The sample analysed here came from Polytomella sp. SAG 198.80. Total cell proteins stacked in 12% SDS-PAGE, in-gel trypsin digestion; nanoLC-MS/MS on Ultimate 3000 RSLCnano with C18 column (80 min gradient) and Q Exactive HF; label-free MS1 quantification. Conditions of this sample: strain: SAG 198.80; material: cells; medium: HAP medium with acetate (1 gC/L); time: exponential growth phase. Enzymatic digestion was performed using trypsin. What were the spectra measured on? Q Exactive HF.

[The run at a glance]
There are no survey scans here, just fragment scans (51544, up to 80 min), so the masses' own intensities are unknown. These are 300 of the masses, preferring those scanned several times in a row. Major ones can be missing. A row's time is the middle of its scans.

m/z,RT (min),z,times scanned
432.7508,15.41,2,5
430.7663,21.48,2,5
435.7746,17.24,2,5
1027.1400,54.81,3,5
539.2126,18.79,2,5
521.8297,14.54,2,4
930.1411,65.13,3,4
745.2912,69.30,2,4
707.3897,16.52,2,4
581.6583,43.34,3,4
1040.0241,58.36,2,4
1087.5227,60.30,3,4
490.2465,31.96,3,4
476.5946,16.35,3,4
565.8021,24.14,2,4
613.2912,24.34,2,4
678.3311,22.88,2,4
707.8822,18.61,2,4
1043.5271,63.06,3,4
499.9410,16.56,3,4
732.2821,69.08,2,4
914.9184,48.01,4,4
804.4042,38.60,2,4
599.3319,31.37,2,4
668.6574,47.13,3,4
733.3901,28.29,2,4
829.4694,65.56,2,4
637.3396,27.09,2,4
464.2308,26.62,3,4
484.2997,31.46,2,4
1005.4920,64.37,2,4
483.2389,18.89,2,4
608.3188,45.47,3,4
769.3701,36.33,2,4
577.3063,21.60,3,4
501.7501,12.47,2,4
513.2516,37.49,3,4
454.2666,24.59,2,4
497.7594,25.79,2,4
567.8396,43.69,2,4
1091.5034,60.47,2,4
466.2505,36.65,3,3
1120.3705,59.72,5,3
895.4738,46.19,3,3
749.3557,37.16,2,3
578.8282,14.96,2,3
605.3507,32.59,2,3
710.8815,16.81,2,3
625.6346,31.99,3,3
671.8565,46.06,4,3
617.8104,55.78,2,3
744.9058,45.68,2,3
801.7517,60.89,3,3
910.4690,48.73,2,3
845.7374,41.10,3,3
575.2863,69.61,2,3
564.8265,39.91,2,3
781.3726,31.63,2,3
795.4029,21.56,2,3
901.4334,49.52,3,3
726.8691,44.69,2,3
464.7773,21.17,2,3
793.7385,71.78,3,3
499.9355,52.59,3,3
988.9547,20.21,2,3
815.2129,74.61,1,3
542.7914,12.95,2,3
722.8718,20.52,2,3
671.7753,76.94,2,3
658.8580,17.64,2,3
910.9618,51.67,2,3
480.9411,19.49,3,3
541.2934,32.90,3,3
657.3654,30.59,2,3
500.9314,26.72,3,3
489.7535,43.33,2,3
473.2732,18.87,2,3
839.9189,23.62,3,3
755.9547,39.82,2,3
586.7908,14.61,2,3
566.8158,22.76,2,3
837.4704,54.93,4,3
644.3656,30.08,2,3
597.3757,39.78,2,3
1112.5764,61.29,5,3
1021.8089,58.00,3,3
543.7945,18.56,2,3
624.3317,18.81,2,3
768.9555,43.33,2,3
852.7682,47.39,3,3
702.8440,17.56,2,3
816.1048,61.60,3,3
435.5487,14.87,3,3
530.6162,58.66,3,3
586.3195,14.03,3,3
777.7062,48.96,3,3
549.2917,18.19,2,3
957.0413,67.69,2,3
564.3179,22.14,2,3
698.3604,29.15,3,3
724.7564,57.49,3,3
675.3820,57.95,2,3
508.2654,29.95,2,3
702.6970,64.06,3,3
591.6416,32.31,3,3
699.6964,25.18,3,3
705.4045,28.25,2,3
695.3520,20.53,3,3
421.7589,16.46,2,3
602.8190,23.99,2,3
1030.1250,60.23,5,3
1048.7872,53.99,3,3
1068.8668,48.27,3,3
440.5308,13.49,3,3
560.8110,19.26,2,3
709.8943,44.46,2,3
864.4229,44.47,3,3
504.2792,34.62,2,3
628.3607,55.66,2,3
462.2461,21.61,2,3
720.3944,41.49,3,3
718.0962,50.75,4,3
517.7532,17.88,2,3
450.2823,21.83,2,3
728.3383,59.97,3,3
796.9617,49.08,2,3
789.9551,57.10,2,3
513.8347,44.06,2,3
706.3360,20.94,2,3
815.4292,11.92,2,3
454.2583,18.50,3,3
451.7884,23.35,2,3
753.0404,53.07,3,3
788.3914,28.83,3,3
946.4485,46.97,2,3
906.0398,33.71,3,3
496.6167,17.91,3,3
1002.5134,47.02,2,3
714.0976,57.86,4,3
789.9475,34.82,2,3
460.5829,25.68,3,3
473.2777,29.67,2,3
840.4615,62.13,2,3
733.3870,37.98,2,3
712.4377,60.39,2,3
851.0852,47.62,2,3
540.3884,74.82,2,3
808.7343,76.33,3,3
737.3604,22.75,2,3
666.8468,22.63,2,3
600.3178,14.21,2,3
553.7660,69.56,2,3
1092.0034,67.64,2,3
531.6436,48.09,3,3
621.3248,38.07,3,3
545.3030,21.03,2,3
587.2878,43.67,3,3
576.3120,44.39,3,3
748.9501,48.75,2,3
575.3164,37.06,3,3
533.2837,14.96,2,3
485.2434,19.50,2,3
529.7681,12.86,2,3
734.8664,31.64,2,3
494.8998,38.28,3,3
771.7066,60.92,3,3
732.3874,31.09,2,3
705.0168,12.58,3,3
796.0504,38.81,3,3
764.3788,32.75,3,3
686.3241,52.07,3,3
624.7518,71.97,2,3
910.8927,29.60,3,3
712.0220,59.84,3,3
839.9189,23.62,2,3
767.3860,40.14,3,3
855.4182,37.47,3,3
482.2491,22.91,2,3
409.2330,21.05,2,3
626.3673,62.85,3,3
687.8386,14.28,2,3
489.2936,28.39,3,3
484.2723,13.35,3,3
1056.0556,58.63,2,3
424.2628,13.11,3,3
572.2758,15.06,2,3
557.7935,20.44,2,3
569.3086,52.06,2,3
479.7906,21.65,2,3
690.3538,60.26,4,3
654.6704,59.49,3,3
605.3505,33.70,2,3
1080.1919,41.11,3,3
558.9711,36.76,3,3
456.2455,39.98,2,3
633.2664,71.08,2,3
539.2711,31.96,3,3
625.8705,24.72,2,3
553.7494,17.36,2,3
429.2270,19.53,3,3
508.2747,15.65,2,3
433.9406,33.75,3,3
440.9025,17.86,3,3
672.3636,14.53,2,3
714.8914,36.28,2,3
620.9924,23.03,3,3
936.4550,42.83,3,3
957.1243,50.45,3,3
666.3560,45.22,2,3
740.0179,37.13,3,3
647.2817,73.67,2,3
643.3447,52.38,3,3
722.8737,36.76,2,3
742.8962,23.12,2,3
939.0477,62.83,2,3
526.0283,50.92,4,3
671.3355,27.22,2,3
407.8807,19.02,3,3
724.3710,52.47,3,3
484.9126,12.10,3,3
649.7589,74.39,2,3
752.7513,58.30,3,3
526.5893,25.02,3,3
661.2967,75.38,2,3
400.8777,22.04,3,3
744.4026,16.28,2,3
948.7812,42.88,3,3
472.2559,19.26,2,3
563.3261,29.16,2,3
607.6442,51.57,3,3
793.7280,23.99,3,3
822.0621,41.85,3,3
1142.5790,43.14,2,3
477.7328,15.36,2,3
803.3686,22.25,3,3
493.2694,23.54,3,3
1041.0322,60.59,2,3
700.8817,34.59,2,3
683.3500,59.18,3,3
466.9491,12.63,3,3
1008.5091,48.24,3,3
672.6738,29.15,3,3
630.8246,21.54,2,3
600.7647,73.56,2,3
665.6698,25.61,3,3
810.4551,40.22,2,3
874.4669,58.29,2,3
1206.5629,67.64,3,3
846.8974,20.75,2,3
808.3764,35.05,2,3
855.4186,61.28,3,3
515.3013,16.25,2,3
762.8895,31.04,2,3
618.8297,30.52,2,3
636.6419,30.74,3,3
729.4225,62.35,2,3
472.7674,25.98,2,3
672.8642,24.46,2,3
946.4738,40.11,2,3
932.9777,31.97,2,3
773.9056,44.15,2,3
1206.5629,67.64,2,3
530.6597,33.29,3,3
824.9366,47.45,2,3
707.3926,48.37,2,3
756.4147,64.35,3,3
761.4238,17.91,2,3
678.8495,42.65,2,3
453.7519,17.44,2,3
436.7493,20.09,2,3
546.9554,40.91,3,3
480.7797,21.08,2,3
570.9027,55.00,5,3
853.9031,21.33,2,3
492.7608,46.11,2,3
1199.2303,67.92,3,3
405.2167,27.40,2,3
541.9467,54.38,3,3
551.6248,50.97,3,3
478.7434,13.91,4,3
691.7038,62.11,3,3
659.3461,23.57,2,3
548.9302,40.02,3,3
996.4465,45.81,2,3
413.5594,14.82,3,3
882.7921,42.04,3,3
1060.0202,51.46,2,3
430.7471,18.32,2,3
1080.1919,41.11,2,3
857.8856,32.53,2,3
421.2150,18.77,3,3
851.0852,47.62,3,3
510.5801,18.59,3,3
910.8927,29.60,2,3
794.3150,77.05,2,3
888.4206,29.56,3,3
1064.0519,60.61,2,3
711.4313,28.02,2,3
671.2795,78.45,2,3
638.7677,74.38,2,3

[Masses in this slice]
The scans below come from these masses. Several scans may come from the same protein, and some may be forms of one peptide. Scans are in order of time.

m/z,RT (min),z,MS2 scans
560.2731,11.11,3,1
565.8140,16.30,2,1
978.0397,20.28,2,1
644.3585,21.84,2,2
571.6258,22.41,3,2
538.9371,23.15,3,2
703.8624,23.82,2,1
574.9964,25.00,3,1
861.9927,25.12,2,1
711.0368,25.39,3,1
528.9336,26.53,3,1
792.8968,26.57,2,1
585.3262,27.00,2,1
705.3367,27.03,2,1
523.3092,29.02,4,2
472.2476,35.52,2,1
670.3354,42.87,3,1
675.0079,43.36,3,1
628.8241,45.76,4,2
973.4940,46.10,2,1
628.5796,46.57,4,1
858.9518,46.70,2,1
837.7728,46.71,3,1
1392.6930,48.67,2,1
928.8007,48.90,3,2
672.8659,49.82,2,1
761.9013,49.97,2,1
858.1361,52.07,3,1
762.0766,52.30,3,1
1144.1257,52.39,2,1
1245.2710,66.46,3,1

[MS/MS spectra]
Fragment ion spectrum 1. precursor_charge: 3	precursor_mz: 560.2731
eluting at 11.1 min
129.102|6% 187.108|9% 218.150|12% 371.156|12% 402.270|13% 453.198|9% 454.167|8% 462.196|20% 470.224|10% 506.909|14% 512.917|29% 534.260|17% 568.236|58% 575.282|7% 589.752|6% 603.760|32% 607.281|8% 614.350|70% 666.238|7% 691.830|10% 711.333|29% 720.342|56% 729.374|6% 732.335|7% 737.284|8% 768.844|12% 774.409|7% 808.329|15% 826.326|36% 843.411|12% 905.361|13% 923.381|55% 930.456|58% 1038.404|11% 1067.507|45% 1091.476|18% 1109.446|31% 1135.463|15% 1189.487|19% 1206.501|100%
Putative peptide: AAPGSEVHSNDPDAIAK
How sure: 0.99
Peaks accounted for: y2 +AK 218.150; y4 +AI 402.270; y6 +PD 614.350; y7 +D 729.374; y8 +N 843.411; y9 +S 930.456; y10 +H 1067.507; y10^2+ 534.260; y13^2+ +SEV 691.830; y14^2+ +G 720.342; y15^3+ +P 512.917; y1-H2O 129.102; y11-NH3^2+ 575.282; y14-H2O^2+ 711.333; internal-PGSE 371.156; internal-HSND 454.167; internal-PGSEV 470.224; internal-PGSEVH 607.281

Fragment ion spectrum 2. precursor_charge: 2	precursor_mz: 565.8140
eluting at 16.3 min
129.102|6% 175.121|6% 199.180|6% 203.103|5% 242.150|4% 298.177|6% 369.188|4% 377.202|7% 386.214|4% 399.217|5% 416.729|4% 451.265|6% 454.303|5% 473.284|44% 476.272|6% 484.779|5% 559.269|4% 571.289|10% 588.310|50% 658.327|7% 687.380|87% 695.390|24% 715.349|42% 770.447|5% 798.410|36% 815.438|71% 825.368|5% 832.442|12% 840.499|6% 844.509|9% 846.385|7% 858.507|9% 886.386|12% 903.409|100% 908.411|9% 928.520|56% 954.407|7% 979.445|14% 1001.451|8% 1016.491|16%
Putative peptide: TTLQVDGQLR
How sure: 0.99
Peaks accounted for: y1 +R 175.121; y4 +GQL 473.284; y5 +D 588.310; y6 +V 687.380; y7 +Q 815.438; y8 +L 928.520; b2 +TT 203.103; y5-NH3 571.289; y7-NH3 798.410; y7-H2O^2+ 399.217; b3-H2O 298.177; internal-LQ 242.150

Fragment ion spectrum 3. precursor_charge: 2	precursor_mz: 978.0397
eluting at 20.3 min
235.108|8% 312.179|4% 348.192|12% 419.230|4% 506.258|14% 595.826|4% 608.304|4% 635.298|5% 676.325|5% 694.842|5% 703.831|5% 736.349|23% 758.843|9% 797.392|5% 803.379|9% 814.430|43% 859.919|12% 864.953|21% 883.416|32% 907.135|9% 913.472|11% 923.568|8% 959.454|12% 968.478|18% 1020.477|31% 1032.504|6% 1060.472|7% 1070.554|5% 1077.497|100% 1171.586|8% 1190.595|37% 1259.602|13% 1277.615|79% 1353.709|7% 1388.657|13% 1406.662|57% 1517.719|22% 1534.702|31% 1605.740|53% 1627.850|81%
Putative peptide: LLTPAASLRPGAAQTC[+57.0215]VTK
How sure: 0.60
Peaks accounted for: y5 608.304; y10 1032.504; y16 1627.850; y16^2+ 814.430; y17^2+ +T 864.953; b9 923.568; y11-NH3 1171.586

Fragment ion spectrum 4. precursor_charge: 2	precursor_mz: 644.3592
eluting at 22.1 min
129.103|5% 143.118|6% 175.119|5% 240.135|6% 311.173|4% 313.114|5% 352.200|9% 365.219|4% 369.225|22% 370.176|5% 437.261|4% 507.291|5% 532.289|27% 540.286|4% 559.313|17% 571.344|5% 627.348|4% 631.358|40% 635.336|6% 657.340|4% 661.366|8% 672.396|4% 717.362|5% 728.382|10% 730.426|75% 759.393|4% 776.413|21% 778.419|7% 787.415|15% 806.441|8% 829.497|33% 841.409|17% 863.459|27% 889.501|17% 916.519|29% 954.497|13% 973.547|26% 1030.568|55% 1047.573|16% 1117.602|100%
Putative peptide: GLSGGSVVVYPPR
How sure: 0.99
Peaks accounted for: y1 +R 175.119; y3 +PP 369.225; y4 +Y 532.289; y5 +V 631.358; y6 +V 730.426; y7 +V 829.497; y8 +S 916.519; y9 +G 973.547; y10 +G 1030.568; y11 +S 1117.602; y3-NH3 352.200; b3-H2O 240.135; a2 143.118

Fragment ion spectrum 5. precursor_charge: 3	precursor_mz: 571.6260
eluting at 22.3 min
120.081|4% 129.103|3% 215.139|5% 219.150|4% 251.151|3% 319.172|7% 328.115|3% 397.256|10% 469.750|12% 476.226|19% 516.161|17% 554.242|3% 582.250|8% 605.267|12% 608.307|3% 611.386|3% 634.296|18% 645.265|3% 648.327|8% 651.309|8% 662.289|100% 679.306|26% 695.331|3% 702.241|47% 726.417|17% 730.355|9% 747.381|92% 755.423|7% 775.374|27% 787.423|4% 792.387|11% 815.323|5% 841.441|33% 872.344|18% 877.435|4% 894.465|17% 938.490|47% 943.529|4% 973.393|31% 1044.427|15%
Putative peptide: RFGDEGLPDDTIHIK
How sure: 0.99
Peaks accounted for: y3 +HIK 397.256; y5 +TI 611.386; y6 +D 726.417; y7 +D 841.441; y8 +P 938.490; y8^2+ 469.750; b4 476.226; b5 +E 605.267; b6 +G 662.289; b7 +L 775.374; y1-H2O 129.103; b6-NH3 645.265; a6 634.296; a7 747.381; internal-TI 215.139; internal-IH 251.151; internal-PDD 328.115; internal-PDDTIH 679.306; immonium F 120.081

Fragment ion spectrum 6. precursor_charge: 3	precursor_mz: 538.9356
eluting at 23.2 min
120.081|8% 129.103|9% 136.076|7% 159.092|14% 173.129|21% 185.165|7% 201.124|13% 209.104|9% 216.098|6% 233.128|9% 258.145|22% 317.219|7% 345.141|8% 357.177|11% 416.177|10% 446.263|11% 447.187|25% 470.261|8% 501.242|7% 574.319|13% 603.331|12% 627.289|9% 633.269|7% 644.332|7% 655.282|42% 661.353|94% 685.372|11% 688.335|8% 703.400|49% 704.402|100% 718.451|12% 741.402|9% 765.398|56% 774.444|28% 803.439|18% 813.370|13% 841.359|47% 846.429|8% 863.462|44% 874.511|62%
Putative peptide: AHPYGEWLSQEAVK
How sure: 0.99
Peaks accounted for: y3 +AVK 317.219; y4 +E 446.263; y5 +Q 574.319; y6 +S 661.353; y7 +L 774.444; b2 +AH 209.104; b6 655.282; b7 +W 841.359; y1-H2O 129.103; y6-NH3 644.332; a6 627.289; a7 813.370; internal-SQE 345.141; internal-SQEA 416.177; internal-PYGE 447.187; internal-PYGEW 633.269; immonium Y 136.076; immonium W 159.092

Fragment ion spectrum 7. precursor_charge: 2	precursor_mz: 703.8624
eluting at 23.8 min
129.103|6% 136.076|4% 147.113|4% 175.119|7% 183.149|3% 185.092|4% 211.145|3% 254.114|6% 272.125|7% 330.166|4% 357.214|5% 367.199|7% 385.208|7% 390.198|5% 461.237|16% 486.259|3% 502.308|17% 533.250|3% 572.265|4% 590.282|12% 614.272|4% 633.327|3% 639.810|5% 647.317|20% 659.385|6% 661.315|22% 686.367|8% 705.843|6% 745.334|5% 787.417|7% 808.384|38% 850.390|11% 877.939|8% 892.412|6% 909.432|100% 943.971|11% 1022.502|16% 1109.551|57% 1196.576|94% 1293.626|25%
Putative peptide: IPSSITFAEAQDK
How sure: 0.99
Peaks accounted for: y1 +K 147.113; y3 +QD 390.198; y4 +A 461.237; y5 +E 590.282; y6 +A 661.315; y7 +F 808.384; y8 +T 909.432; y10 +SI 1109.551; y11 +S 1196.576; y12 +P 1293.626; y12^2+ 647.317; b2 +IP 211.145; b4 +SS 385.208; y1-H2O 129.103; y5-H2O 572.265; y8-NH3 892.412; b4-H2O 367.199; a2 183.149; a4 357.214; internal-PS 185.092; internal-PSS-H2O 254.114; internal-PSS 272.125; internal-PSSIT 486.259; internal-PSSITF 633.327

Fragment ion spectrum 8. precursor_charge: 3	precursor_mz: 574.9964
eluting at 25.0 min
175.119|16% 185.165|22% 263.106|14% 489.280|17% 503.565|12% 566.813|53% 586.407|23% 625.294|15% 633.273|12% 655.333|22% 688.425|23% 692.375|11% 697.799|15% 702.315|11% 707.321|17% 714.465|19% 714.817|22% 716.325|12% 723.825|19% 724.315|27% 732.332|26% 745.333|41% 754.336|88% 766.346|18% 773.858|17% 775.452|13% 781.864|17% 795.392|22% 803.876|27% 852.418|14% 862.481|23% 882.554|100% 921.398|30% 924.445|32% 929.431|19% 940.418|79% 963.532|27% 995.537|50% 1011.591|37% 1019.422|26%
Putative peptide: SVPLESVEPAQAIVKR
How sure: 0.90
Peaks accounted for: y1 +R 175.119; y5 586.407; y6 +Q 714.465; y8 +PA 882.554; y9 +E 1011.591

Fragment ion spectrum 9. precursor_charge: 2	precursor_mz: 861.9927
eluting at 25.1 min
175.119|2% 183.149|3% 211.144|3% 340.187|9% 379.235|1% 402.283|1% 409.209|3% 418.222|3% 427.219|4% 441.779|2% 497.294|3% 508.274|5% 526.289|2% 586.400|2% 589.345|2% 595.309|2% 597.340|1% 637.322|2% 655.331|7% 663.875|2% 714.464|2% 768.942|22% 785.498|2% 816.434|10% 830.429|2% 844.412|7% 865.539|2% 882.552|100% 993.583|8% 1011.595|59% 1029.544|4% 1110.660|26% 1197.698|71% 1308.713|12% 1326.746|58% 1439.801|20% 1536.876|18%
Same neutral mass as scan 8, in a different charge state and at about the same time. Recurring here: scan 8's y1, y5, y6, y8 and y9.
Putative peptide: SVPLESVEPAQAIVKR
How sure: 0.99
Peaks accounted for: y1 +R 175.119; y3 +VK 402.283; y5 +AI 586.400; y6 +Q 714.464; y7 +A 785.498; y8 +P 882.552; y8^2+ 441.779; y9 +E 1011.595; y10 +V 1110.660; y11 +S 1197.698; y12 +E 1326.746; y12^2+ 663.875; y14 +PL 1536.876; y14^2+ 768.942; b5 526.289; y9-H2O 993.583; y9-H2O^2+ 497.294; b4-H2O 379.235; b5-H2O 508.274; b6-H2O 595.309; internal-PL-CO 183.149; internal-PL 211.144; internal-PLE 340.187; internal-PLES 427.219; internal-PLESVE 655.331

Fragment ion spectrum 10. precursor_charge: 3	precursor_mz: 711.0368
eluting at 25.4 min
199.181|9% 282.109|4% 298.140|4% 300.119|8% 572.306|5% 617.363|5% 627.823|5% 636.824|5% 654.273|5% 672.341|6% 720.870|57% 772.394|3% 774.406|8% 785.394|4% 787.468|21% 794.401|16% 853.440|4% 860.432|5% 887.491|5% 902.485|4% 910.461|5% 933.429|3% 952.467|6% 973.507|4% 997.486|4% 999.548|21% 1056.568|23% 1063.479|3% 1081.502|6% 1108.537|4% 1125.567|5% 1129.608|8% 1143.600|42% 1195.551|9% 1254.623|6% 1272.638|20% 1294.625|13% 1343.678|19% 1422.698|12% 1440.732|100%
Putative peptide: IIDTTFPAESGPDGLKENVK
How sure: 0.99
Peaks accounted for: y5 617.363; y7 +GL 787.468; y8 +D 902.485; y9 +P 999.548; y10 +G 1056.568; y11 +S 1143.600; y11^2+ 572.306; y12 +E 1272.638; y12^2+ 636.824; y13 +A 1343.678; y13^2+ 672.341; y14 +P 1440.732; y14^2+ 720.870; y15^2+ +F 794.401; y12-H2O 1254.623; y12-H2O^2+ 627.823; y15-H2O^2+ 785.394; a2 199.181; internal-PAE 298.140

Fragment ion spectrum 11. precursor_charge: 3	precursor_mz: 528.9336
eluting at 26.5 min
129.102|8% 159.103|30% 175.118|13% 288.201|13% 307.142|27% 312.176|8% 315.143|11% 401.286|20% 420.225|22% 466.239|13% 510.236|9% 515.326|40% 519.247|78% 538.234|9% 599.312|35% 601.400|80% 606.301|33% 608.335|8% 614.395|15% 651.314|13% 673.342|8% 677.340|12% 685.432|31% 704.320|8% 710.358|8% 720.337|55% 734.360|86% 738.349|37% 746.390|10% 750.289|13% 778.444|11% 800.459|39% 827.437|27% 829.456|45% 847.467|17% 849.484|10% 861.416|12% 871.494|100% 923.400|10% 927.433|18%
Putative peptide: LSGHAGQSLGAWLC[+57.0215]K
How sure: 0.99
Peaks accounted for: y2 +C[+57.0215]K 307.142; y3 +L 420.225; y4 +W 606.301; y5 +A 677.340; y6 +G 734.360; b5 466.239; b7 +GQ 651.314; b8 +S 738.349; y1-H2O 129.102; b8-H2O 720.337; a8 710.358; internal-GAW 315.143

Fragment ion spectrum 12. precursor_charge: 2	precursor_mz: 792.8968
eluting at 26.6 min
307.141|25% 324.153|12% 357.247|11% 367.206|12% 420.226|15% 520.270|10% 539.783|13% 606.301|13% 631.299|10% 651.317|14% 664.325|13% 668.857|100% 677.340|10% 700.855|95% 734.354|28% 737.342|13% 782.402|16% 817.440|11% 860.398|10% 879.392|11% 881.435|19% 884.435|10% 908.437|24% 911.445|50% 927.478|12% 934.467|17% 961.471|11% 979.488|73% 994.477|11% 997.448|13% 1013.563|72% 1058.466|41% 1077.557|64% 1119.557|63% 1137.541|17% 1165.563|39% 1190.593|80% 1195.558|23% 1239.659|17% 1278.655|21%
Same neutral mass as scan 11, at another charge and at about the same time. The peaks in common include scan 11's b7, y2, y3, y4, y5 and y6.
Putative peptide: LSGHAGQSLGAWLC[+57.0215]K
How sure: 0.99
Peaks accounted for: y2 +C[+57.0215]K 307.141; y3 +L 420.226; y4 +W 606.301; y5 +A 677.340; y6 +G 734.354; y8 +SL 934.467; y10 +GQ 1119.557; y11 +A 1190.593; y12^2+ +H 664.325; b7 651.317; b11 979.488; b12 +W 1165.563; b13 +L 1278.655; b11-H2O 961.471

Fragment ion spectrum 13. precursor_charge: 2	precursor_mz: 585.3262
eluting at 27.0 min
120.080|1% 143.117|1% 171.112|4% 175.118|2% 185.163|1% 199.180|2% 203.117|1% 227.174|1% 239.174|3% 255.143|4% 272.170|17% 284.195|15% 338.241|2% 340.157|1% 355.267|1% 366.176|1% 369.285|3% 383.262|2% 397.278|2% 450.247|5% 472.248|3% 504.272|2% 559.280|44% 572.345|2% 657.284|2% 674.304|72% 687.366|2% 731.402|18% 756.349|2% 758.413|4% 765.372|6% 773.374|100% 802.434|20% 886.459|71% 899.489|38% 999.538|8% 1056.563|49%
Putative peptide: IGLLVDSAEPR
How sure: 0.99
Peaks accounted for: y1 +R 175.118; y2 +P 272.170; y4 +AE 472.248; y5 +S 559.280; y6 +D 674.304; y7 +V 773.374; y8 +L 886.459; y9 +L 999.538; y10 +G 1056.563; b2 +IG 171.112; b3 +L 284.195; b4 +L 397.278; y2-NH3 255.143; y6-NH3 657.284; y7-NH3 756.349; a2 143.117; a4 369.285; internal-LL-CO 199.180; internal-LL 227.174; internal-GLLV 383.262

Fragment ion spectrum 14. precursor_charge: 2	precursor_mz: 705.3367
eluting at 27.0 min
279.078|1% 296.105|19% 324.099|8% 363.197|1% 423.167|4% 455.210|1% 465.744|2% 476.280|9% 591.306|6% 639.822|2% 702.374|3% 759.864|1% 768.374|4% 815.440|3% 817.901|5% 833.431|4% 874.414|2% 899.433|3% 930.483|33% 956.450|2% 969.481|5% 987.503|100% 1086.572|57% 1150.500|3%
Putative peptide: C[+57.0215]YVGPEIDITSR
How sure: 0.99
Peaks accounted for: y3 +TSR 363.197; y4 +I 476.280; y5 +D 591.306; y7 +EI 833.431; y8 +P 930.483; y8^2+ 465.744; y9 +G 987.503; y10 +V 1086.572; b2 +C[+57.0215]Y 324.099; b3 +V 423.167; a2 296.105; internal-PEID 455.210

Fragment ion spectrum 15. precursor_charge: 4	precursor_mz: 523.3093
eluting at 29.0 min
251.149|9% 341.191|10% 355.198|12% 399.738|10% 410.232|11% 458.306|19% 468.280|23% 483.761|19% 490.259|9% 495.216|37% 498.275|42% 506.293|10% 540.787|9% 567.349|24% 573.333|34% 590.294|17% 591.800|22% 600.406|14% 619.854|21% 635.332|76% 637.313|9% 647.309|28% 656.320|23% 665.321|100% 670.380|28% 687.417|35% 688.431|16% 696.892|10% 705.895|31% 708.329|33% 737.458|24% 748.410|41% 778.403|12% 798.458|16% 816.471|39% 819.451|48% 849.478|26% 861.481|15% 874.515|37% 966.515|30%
Putative peptide: VPVSALLATGAVHHHLVQLK
How sure: 0.90
Peaks accounted for: y5 600.406; y6 +H 737.458; y7 +H 874.515; y8^2+ +H 506.293; y11^2+ +GAV 619.854; y12^2+ +T 670.380; y13^2+ +A 705.895; b6 567.349; y13-H2O^2+ 696.892

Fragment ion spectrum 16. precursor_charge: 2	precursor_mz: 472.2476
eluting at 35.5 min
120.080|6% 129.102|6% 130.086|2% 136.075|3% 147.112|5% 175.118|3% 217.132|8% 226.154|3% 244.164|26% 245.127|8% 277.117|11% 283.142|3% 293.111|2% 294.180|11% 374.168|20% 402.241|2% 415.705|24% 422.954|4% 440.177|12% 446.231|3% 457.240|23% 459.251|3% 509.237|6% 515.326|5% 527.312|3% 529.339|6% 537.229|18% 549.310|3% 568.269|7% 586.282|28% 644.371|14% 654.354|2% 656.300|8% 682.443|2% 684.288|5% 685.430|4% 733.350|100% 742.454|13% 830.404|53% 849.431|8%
Putative peptide: LPFEYFK
How sure: 0.99
Peaks accounted for: y1 +K 147.112; y2 +F 294.180; y3 +Y 457.240; y4 +E 586.282; y5 +F 733.350; y6 +P 830.404; y6^2+ 415.705; y1-H2O 129.102; y1-NH3 130.086; y4-H2O 568.269; internal-PF-CO 217.132; internal-PF 245.127; internal-FE 277.117; internal-EY 293.111; internal-PFE 374.168; internal-FEY 440.177; internal-PFEY 537.229; immonium F 120.080; immonium Y 136.075

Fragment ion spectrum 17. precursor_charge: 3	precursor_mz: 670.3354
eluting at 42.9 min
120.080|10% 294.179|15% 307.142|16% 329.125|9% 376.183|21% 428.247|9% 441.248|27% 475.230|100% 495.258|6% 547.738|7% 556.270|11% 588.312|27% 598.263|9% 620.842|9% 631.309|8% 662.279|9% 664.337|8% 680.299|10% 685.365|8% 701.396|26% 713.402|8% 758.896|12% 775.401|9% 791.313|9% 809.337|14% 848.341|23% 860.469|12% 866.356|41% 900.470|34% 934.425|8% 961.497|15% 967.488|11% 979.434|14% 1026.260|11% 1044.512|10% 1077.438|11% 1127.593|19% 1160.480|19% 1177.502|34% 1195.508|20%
Putative peptide: QDHGLEEGLDTLLIPAC[+57.0215]K
How sure: 0.99
Peaks accounted for: y2 +C[+57.0215]K 307.142; y4 +PA 475.230; y5 +I 588.312; y6 +L 701.396; b6 680.299; b7 +E 809.337; b8 +G 866.356; b9 +L 979.434; b10^2+ +D 547.738; b11 +T 1195.508; b11^2+ 598.263; b6-H2O 662.279; b8-H2O 848.341; b10-NH3 1077.438; b11-H2O 1177.502; parent-H2O^3+ 664.337; internal-PAC[+57.0215] 329.125

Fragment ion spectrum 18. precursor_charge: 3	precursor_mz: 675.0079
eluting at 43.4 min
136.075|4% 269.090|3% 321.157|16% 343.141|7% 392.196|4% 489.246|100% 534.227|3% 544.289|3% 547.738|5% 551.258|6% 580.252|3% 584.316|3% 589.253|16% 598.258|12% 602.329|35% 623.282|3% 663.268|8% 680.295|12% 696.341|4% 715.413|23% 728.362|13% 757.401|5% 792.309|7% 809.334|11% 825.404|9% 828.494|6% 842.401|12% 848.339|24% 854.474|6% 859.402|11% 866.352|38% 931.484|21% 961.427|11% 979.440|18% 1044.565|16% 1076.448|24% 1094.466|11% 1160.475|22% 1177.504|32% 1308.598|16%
Compared with scan 17, this peptide measures about 14.02 Da heavier. Shared peaks include scan 17's b6, b7, b8, b9, b10^2+ and b11^2+. Shifted by that mass: that scan's y2 to 321.157, y4 to 489.246, y5 to 602.329, y6 to 715.413.
Putative peptide: QDHGLEEGLDTLLIPAC[+71.0371]K
How sure: 0.75
Peaks accounted for: y2 +C[+71.0371]K 321.157; y3 +A 392.196; y4 +P 489.246; y5 +I 602.329; y6 +L 715.413; y7 +L 828.494; y9 +DT 1044.565; b5 551.258; b6 +E 680.295; b7 +E 809.334; b8 +G 866.352; b9 +L 979.440; b10 +D 1094.466; b10^2+ 547.738; b11^2+ +T 598.258; b12 +L 1308.598; y13-NH3^2+ 728.362; b5-NH3 534.227; b6-NH3 663.268; b7-NH3 792.309; b8-H2O 848.339; b9-H2O 961.427; b10-H2O 1076.448; b11-H2O 1177.504; b11-H2O^2+ 589.253; internal-PAC[+71.0371] 343.141

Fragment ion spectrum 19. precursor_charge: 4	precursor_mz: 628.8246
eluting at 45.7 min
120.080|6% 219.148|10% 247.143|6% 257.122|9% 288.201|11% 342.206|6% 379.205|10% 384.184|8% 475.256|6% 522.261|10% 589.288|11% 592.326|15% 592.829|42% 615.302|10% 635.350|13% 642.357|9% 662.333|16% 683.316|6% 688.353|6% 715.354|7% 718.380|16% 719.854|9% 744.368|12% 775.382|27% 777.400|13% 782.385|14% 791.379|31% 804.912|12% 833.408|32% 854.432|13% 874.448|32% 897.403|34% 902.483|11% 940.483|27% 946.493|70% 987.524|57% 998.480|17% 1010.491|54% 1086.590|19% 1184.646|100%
Putative peptide: HAGLPWELGLAEAHQTLVAN[+0.9840]DLR
How sure: 0.85
Peaks accounted for: y2 +LR 288.201; y5 +AN[+0.9840]D 589.288; y6 +V 688.353; y8 +TL 902.483; y13^2+ 719.854; y15^2+ +GL 804.912; b4 379.205; b6 +PW 662.333; b7 +E 791.379; y18-NH3^2+ 1010.491

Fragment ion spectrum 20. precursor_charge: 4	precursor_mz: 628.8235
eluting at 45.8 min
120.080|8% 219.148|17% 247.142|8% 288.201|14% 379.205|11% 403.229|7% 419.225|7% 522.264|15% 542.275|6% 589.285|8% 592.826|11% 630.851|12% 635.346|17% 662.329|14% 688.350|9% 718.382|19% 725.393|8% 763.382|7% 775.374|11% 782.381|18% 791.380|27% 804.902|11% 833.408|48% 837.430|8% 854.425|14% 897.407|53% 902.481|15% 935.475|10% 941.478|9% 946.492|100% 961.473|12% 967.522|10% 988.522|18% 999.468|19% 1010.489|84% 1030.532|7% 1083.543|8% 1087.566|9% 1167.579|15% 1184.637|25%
The same precursor as scan 19 and at about the same time. Shared peaks include scan 19's b4, b6, b7, y2, y5, y6, y8 and y15^2+.
Putative peptide: HAGLPWELGLAEAHQTLVAN[+0.9840]DLR
How sure: 0.90
Peaks accounted for: y2 +LR 288.201; y3 +D 403.229; y5 +AN[+0.9840] 589.285; y6 +V 688.350; y8 +TL 902.481; y9 +Q 1030.532; y10 +H 1167.579; y15^2+ 804.902; b4 379.205; b6 +PW 662.329; b7 +E 791.380; b9 +LG 961.473; y18-NH3^2+ 1010.489; a7 763.382

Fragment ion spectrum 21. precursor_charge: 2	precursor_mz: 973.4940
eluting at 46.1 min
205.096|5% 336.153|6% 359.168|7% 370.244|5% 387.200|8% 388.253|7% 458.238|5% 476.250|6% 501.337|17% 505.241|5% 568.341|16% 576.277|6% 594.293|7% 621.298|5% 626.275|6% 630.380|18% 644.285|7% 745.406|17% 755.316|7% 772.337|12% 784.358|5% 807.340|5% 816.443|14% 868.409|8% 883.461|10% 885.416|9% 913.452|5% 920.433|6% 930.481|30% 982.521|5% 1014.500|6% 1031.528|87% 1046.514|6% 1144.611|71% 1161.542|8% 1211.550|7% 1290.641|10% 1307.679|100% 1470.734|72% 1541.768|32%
Putative peptide: FGVTAYYLTNADELQIK
How sure: 0.99
Peaks accounted for: y3 +QIK 388.253; y4 +L 501.337; y5 +E 630.380; y6 +D 745.406; y7 +A 816.443; y8 +N 930.481; y9 +T 1031.528; y10 +L 1144.611; y11 +Y 1307.679; y12 +Y 1470.734; y13 +A 1541.768; b2 +FG 205.096; b5 +VTA 476.250; y3-H2O 370.244; y8-NH3 913.452; y9-NH3 1014.500; y11-NH3 1290.641; b4-H2O 387.200; b5-H2O 458.238; b6-H2O 621.298; b7-H2O 784.358; internal-TAY 336.153

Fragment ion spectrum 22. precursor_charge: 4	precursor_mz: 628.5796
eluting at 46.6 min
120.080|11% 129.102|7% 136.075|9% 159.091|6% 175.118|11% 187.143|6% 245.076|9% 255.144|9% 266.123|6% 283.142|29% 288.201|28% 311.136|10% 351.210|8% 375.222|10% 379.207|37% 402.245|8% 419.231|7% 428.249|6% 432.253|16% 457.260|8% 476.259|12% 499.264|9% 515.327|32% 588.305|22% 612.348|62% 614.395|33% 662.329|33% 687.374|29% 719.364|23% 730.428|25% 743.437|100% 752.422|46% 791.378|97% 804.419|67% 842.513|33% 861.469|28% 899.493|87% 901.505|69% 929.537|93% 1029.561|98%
Relative to scan 20, this peptide measures about 0.98 Da lighter. Shared peaks include scan 20's b4, b7 and y2. Shifted by that mass, divided by the ion's charge: that scan's y5 to 588.305, y6 to 687.374, y8 to 901.505, y9 to 1029.561, y15^2+ to 804.419.
Putative peptide: HAGLPWELGLAEAHQTLVANDLR
How sure: 0.99
Peaks accounted for: y1 +R 175.118; y2 +L 288.201; y5 +AND 588.305; y6 +V 687.374; y8 +TL 901.505; y9 +Q 1029.561; y13^2+ 719.364; y15^2+ +GL 804.419; b3 +HAG 266.123; b4 +L 379.207; b5 +P 476.259; b7 +WE 791.378; y4-H2O 499.264; a4 351.210; immonium W 159.091

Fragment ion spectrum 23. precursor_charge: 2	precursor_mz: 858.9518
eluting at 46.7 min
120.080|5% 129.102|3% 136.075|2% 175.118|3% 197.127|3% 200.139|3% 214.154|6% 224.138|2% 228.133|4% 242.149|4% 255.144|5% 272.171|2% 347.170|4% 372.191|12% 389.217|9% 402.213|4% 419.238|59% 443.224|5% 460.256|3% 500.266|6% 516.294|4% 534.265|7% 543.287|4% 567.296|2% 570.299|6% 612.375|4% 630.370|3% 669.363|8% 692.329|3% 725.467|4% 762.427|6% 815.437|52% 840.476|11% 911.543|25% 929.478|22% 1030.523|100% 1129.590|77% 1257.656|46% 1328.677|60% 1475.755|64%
Putative peptide: QLFAQVTNPAIDPFR
How sure: 0.98
Peaks accounted for: y1 +R 175.118; y3 +PF 419.238; y4 +D 534.265; y7 +PAI 815.437; y8 +N 929.478; y9 +T 1030.523; y10 +V 1129.590; y11 +Q 1257.656; y12 +A 1328.677; y13 +F 1475.755; b2 +QL 242.149; b3 +F 389.217; b4 +A 460.256; y3-NH3 402.213; b2-H2O 224.138; b3-NH3 372.191; b4-NH3 443.224; b5-H2O 570.299; b6-H2O 669.363; a2 214.154; internal-QV-CO 200.139; internal-QV 228.133; internal-FAQ 347.170; immonium F 120.080

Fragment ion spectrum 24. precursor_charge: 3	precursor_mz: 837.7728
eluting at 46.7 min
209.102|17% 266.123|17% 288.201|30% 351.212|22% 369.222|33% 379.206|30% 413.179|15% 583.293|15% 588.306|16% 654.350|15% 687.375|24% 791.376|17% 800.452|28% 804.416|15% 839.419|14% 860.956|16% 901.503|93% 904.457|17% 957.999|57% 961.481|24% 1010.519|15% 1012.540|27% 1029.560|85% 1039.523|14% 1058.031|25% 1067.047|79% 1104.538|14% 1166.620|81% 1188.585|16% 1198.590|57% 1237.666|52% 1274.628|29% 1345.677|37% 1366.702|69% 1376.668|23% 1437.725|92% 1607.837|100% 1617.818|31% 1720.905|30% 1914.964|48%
The same neutral mass as scan 22, in a different charge state and at about the same time. Shared peaks include scan 22's b4, b7, y2, y5, y6, y8, y9 and y15^2+.
Putative peptide: HAGLPWELGLAEAHQTLVANDLR
How sure: 0.99
Peaks accounted for: y2 +LR 288.201; y5 +AND 588.306; y6 +V 687.375; y7 +L 800.452; y8 +T 901.503; y9 +Q 1029.560; y10 +H 1166.620; y11 +A 1237.666; y12 +E 1366.702; y13 +A 1437.725; y15 +GL 1607.837; y15^2+ 804.416; y16 +L 1720.905; y16^2+ 860.956; y19^2+ +PWE 1067.047; b2 +HA 209.102; b3 +G 266.123; b4 +L 379.206; b7 +PWE 791.376; b8 +L 904.457; b9 +G 961.481; b12 +LAE 1274.628; b13 +A 1345.677; y9-NH3 1012.540; y19-H2O^2+ 1058.031; a4 351.212; internal-PWE 413.179

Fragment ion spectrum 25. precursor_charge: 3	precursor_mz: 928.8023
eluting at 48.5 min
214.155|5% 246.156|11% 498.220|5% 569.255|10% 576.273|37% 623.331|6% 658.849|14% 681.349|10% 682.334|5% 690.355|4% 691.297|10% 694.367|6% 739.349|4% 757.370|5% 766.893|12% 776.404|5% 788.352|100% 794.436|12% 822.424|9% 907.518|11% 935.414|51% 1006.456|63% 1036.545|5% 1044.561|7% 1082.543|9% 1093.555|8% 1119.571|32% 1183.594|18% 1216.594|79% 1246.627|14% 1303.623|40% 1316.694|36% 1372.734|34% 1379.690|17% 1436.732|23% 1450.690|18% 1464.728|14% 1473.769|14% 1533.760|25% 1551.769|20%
Putative peptide: QLGTDALILHSNAFSPIAFPDGSADAR
How sure: 0.90
Peaks accounted for: y2 +AR 246.156; y6 576.273; y7 +D 691.297; y8 +P 788.352; y9 +F 935.414; y10 +A 1006.456; y12 +PI 1216.594; y13 +S 1303.623; y14 +F 1450.690; b5-NH3 498.220; b6-NH3 569.255; b7-H2O 681.349; b7-NH3 682.334; b8-H2O 794.436; b9-H2O 907.518; b12-H2O^2+ 623.331; b13-H2O 1316.694; b13-H2O^2+ 658.849; b15-NH3 1551.769; a2 214.155

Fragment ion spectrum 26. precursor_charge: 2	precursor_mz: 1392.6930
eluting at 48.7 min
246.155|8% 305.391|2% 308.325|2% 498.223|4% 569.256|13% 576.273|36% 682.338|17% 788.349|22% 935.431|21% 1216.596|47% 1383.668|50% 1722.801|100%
The same neutral mass as scan 25, at another charge and at about the same time. Recurring here: scan 25's y2, y6, y8, y9 and y12.
Putative peptide: QLGTDALILHSNAFSPIAFPDGSADAR
How sure: 0.60
Peaks accounted for: y2 +AR 246.155; y6 576.273; y8 +PD 788.349; y9 +F 935.431; y12 +PIA 1216.596; y17 1722.801; b5-NH3 498.223; b6-NH3 569.256; b7-NH3 682.338

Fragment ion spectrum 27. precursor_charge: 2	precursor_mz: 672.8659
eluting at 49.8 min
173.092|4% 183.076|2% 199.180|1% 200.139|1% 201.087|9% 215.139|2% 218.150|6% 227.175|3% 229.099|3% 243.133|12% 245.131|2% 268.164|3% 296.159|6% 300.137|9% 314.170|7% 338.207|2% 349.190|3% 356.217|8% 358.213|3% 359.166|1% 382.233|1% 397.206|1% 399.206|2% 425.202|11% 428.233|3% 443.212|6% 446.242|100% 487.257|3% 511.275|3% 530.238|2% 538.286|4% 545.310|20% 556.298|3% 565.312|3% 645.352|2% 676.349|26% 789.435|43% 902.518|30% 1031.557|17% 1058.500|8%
Putative peptide: EALELLMVPMAK
How sure: 0.99
Peaks accounted for: y2 +AK 218.150; y3 +M 349.190; y4 +P 446.242; y5 +V 545.310; y6 +M 676.349; y7 +L 789.435; y8 +L 902.518; y9 +E 1031.557; b2 +EA 201.087; b3 +L 314.170; b4 +E 443.212; b5 +L 556.298; y2-H2O 200.139; y4-H2O 428.233; b2-H2O 183.076; b3-H2O 296.159; b4-H2O 425.202; b5-H2O 538.286; a2 173.092; internal-LL-CO 199.180; internal-LE-CO 215.139; internal-LL 227.175; internal-PM 229.099; internal-LE 243.133; internal-LM 245.131; internal-PMA 300.137; internal-LEL-H2O 338.207; internal-LEL 356.217; internal-LLM 358.213; internal-VPMA 399.206; internal-ELLM 487.257

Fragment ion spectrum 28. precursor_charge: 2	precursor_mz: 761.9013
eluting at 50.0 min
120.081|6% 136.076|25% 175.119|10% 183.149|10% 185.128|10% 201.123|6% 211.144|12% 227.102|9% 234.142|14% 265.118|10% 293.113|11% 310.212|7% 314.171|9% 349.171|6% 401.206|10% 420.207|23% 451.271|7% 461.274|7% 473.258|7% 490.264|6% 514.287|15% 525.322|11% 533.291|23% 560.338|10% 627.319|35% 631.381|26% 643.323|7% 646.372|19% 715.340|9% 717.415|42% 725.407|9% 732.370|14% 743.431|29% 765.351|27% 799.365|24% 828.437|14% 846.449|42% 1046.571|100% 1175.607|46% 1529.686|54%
Putative peptide: LAYESLEALIADSK
How sure: 0.99
Peaks accounted for: y2 +SK 234.142; y3 +D 349.171; y4 +A 420.207; y5 +I 533.291; y6 +L 646.372; y7 +A 717.415; y8 +E 846.449; y10 +SL 1046.571; y11 +E 1175.607; b2 +LA 185.128; y8-H2O 828.437; internal-SL 201.123; internal-YE-CO 265.118; internal-YE 293.113; internal-LEA 314.171; immonium Y 136.076

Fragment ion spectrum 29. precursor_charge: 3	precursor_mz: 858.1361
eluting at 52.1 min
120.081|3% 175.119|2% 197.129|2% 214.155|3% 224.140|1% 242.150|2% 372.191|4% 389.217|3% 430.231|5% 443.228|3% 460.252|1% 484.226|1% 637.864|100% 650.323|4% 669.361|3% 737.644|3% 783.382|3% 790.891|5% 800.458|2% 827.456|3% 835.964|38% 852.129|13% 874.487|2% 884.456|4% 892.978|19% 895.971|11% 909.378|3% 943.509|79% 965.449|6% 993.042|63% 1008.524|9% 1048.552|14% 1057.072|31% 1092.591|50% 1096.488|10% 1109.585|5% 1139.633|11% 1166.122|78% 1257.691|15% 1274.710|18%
Against scan 23, this peptide measures about 855.50 Da heavier. Shared peaks include scan 23's b2, b3, b4 and y1. Shifted by that mass: that scan's y3 to 1274.710 (y11 here).
Putative peptide: QLFAQVTNPAIDPFREAVVTSLR
How sure: 0.90
Peaks accounted for: y1 +R 175.119; y11 1274.710; y11^2+ 637.864; y15^2+ 835.964; y16^2+ +N 892.978; y17^2+ +T 943.509; y18^2+ +V 993.042; y19^2+ +Q 1057.072; y20^2+ +A 1092.591; y21^2+ +F 1166.122; b2 +QL 242.150; b3 +F 389.217; b4 +A 460.252; y11-NH3 1257.691; y15-NH3^2+ 827.456; y19-NH3^2+ 1048.552; b2-H2O 224.140; b3-NH3 372.191; b4-NH3 443.228; b8-H2O 884.456; a2 214.155; parent-H2O^3+ 852.129; immonium F 120.081

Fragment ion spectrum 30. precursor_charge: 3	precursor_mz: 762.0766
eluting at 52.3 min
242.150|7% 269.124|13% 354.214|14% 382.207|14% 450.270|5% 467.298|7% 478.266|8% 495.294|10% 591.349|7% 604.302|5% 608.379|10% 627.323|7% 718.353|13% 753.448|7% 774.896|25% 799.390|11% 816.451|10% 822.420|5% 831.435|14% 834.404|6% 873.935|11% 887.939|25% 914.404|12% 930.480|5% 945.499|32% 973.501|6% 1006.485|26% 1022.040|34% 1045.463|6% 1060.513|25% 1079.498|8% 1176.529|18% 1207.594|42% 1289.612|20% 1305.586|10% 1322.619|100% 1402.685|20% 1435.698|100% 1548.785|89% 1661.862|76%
Putative peptide: LQPGNILLLDFDEGRLVEDK
How sure: 0.99
Peaks accounted for: y7 816.451; y8 +E 945.499; y9 +D 1060.513; y10 +F 1207.594; y10^2+ 604.302; y11 +D 1322.619; y12 +L 1435.698; y12^2+ 718.353; y13 +L 1548.785; y13^2+ 774.896; y14 +L 1661.862; y14^2+ 831.435; y17^2+ +GNI 973.501; y18^2+ +P 1022.040; b2 +LQ 242.150; y11-NH3 1305.586; y14-H2O^2+ 822.420; internal-PGN 269.124; internal-PGNI 382.207; internal-PGNIL 495.294

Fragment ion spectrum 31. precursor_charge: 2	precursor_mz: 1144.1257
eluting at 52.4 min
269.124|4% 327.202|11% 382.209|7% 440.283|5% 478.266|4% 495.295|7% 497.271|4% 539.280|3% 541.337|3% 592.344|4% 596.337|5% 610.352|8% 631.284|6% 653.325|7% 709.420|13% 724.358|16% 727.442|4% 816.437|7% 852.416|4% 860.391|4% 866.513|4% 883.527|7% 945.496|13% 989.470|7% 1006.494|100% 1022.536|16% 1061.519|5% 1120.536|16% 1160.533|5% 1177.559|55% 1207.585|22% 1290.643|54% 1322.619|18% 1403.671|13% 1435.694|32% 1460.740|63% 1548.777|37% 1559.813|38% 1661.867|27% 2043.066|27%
Putative peptide: LQPGNILLLDFDEGRLVEDK at M+3
How sure: 0.85
Peaks accounted for: y8 945.496; y10 +FD 1207.585; y11 +D 1322.619; y12 +L 1435.694; y13 +L 1548.777; y14 +L 1661.867; y18 2043.066; internal-PGN 269.124; internal-PGNI 382.209

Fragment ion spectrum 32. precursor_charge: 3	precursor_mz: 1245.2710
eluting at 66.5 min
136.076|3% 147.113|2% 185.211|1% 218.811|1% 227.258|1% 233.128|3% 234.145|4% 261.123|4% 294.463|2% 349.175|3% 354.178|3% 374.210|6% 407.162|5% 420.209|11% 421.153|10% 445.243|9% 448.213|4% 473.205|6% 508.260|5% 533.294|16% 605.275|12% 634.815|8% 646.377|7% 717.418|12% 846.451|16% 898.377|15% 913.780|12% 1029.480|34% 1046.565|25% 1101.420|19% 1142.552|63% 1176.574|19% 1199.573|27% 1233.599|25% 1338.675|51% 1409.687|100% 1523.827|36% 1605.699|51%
Putative peptide: EIHQFC[+57.0215]TLLGYGADAIC[+57.0215]PYLAYESLEALIADSK at M+2
How sure: 0.90
Peaks accounted for: y1 +K 147.113; y2 +S 234.145; y3 +D 349.175; y4 +A 420.209; y5 +I 533.294; y6 +L 646.377; y7 +A 717.418; y8 +E 846.451; y10 +SL 1046.565; y12 +YE 1338.675; b4 508.260; b8 1029.480; b9 +L 1142.552; b10 +G 1199.573; y22-H2O^2+ 1176.574; b7-H2O 898.377; internal-PY-CO 233.128; internal-PY 261.123; internal-PYL 374.210; internal-C[+57.0215]PY 421.153; internal-PYLA 445.243; immonium Y 136.076

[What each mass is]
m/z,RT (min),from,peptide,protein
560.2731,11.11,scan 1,AAPGSEVHSNDPDAIAK,Glutamine amidotransferase type-2 domain-containing protein (A0A7S0VRE8)
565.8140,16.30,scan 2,TTLQVDGQLR,Glutamine amidotransferase type-2 domain-containing protein (A0A7S0VRE8)
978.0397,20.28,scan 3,LLTPAASLRPGAAQTC[+57.0215]VTK (uncertain),"Glutamine amidotransferase type-2 domain-containing protein (A0A7S0VRE8), if the peptide is right"
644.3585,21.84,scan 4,GLSGGSVVVYPPR,Glutamine amidotransferase type-2 domain-containing protein (A0A7S0VRE8)
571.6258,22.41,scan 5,RFGDEGLPDDTIHIK,Glutamine amidotransferase type-2 domain-containing protein (A0A7S0VRE8)
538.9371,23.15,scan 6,AHPYGEWLSQEAVK,Glutamine amidotransferase type-2 domain-containing protein (A0A7S0VRE8)
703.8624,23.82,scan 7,IPSSITFAEAQDK,Glutamine amidotransferase type-2 domain-containing protein (A0A7S0VRE8)
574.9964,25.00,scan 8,SVPLESVEPAQAIVKR,Glutamine amidotransferase type-2 domain-containing protein (A0A7S0VRE8)
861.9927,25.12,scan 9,SVPLESVEPAQAIVKR,Glutamine amidotransferase type-2 domain-containing protein (A0A7S0VRE8)
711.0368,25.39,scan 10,IIDTTFPAESGPDGLKENVK,Glutamine amidotransferase type-2 domain-containing protein (A0A7S0VRE8)
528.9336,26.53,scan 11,LSGHAGQSLGAWLC[+57.0215]K,Glutamine amidotransferase type-2 domain-containing protein (A0A7S0VRE8)
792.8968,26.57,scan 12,LSGHAGQSLGAWLC[+57.0215]K,Glutamine amidotransferase type-2 domain-containing protein (A0A7S0VRE8)
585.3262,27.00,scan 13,IGLLVDSAEPR,Glutamine amidotransferase type-2 domain-containing protein (A0A7S0VRE8)
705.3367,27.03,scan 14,C[+57.0215]YVGPEIDITSR,Glutamine amidotransferase type-2 domain-containing protein (A0A7S0VRE8)
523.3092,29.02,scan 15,VPVSALLATGAVHHHLVQLK,Glutamine amidotransferase type-2 domain-containing protein (A0A7S0VRE8)
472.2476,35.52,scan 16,LPFEYFK,Glutamine amidotransferase type-2 domain-containing protein (A0A7S0VRE8)
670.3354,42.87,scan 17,QDHGLEEGLDTLLIPAC[+57.0215]K,Glutamine amidotransferase type-2 domain-containing protein (A0A7S0VRE8)
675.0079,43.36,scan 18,QDHGLEEGLDTLLIPAC[+71.0371]K (uncertain),"Glutamine amidotransferase type-2 domain-containing protein (A0A7S0VRE8), if the peptide is right"
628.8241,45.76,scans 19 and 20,HAGLPWELGLAEAHQTLVAN[+0.9840]DLR,Glutamine amidotransferase type-2 domain-containing protein (A0A7S0VRE8)
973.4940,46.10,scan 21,FGVTAYYLTNADELQIK,Glutamine amidotransferase type-2 domain-containing protein (A0A7S0VRE8)
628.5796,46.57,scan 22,HAGLPWELGLAEAHQTLVANDLR,Glutamine amidotransferase type-2 domain-containing protein (A0A7S0VRE8)
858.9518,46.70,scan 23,QLFAQVTNPAIDPFR,Glutamine amidotransferase type-2 domain-containing protein (A0A7S0VRE8)
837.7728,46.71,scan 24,HAGLPWELGLAEAHQTLVANDLR,Glutamine amidotransferase type-2 domain-containing protein (A0A7S0VRE8)
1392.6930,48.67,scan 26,QLGTDALILHSNAFSPIAFPDGSADAR (uncertain),"Glutamine amidotransferase type-2 domain-containing protein (A0A7S0VRE8), if the peptide is right"
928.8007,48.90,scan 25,QLGTDALILHSNAFSPIAFPDGSADAR,Glutamine amidotransferase type-2 domain-containing protein (A0A7S0VRE8)
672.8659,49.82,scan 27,EALELLMVPMAK,Glutamine amidotransferase type-2 domain-containing protein (A0A7S0VRE8)
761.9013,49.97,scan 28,LAYESLEALIADSK,Glutamine amidotransferase type-2 domain-containing protein (A0A7S0VRE8)
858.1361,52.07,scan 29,QLFAQVTNPAIDPFREAVVTSLR,Glutamine amidotransferase type-2 domain-containing protein (A0A7S0VRE8)
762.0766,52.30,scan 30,LQPGNILLLDFDEGRLVEDK,Glutamine amidotransferase type-2 domain-containing protein (A0A7S0VRE8)
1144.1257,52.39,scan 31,LQPGNILLLDFDEGRLVEDK at M+3,Glutamine amidotransferase type-2 domain-containing protein (A0A7S0VRE8)
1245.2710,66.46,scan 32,EIHQFC[+57.0215]TLLGYGADAIC[+57.0215]PYLAYESLEALIADSK at M+2,Glutamine amidotransferase type-2 domain-containing protein (A0A7S0VRE8)

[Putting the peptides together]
- Scans 1, 2, 4, 5, 6, 7, 8, 9, 10, 11, 12, 13, 14, 15, 16, 17, 19, 20, 21, 22, 23, 24, 25, 27, 28, 29, 30, 31 and 32: 23 peptides of Glutamine amidotransferase type-2 domain-containing protein (PPAR00522_LOCUS19650, A0A7S0VRE8, Polytomella parva). These scans cover residues 481-500, 509-522, 580-591, 615-656, 691-710, 739-758, 763-819, 877-903, 915-931, 972-987, 1052-1068, 1177-1199, 1202-1211, 1345-1362, 1400-1429 and 1446-1458 of its 1701 residues. Scans 3, 18 and 26 may belong here too.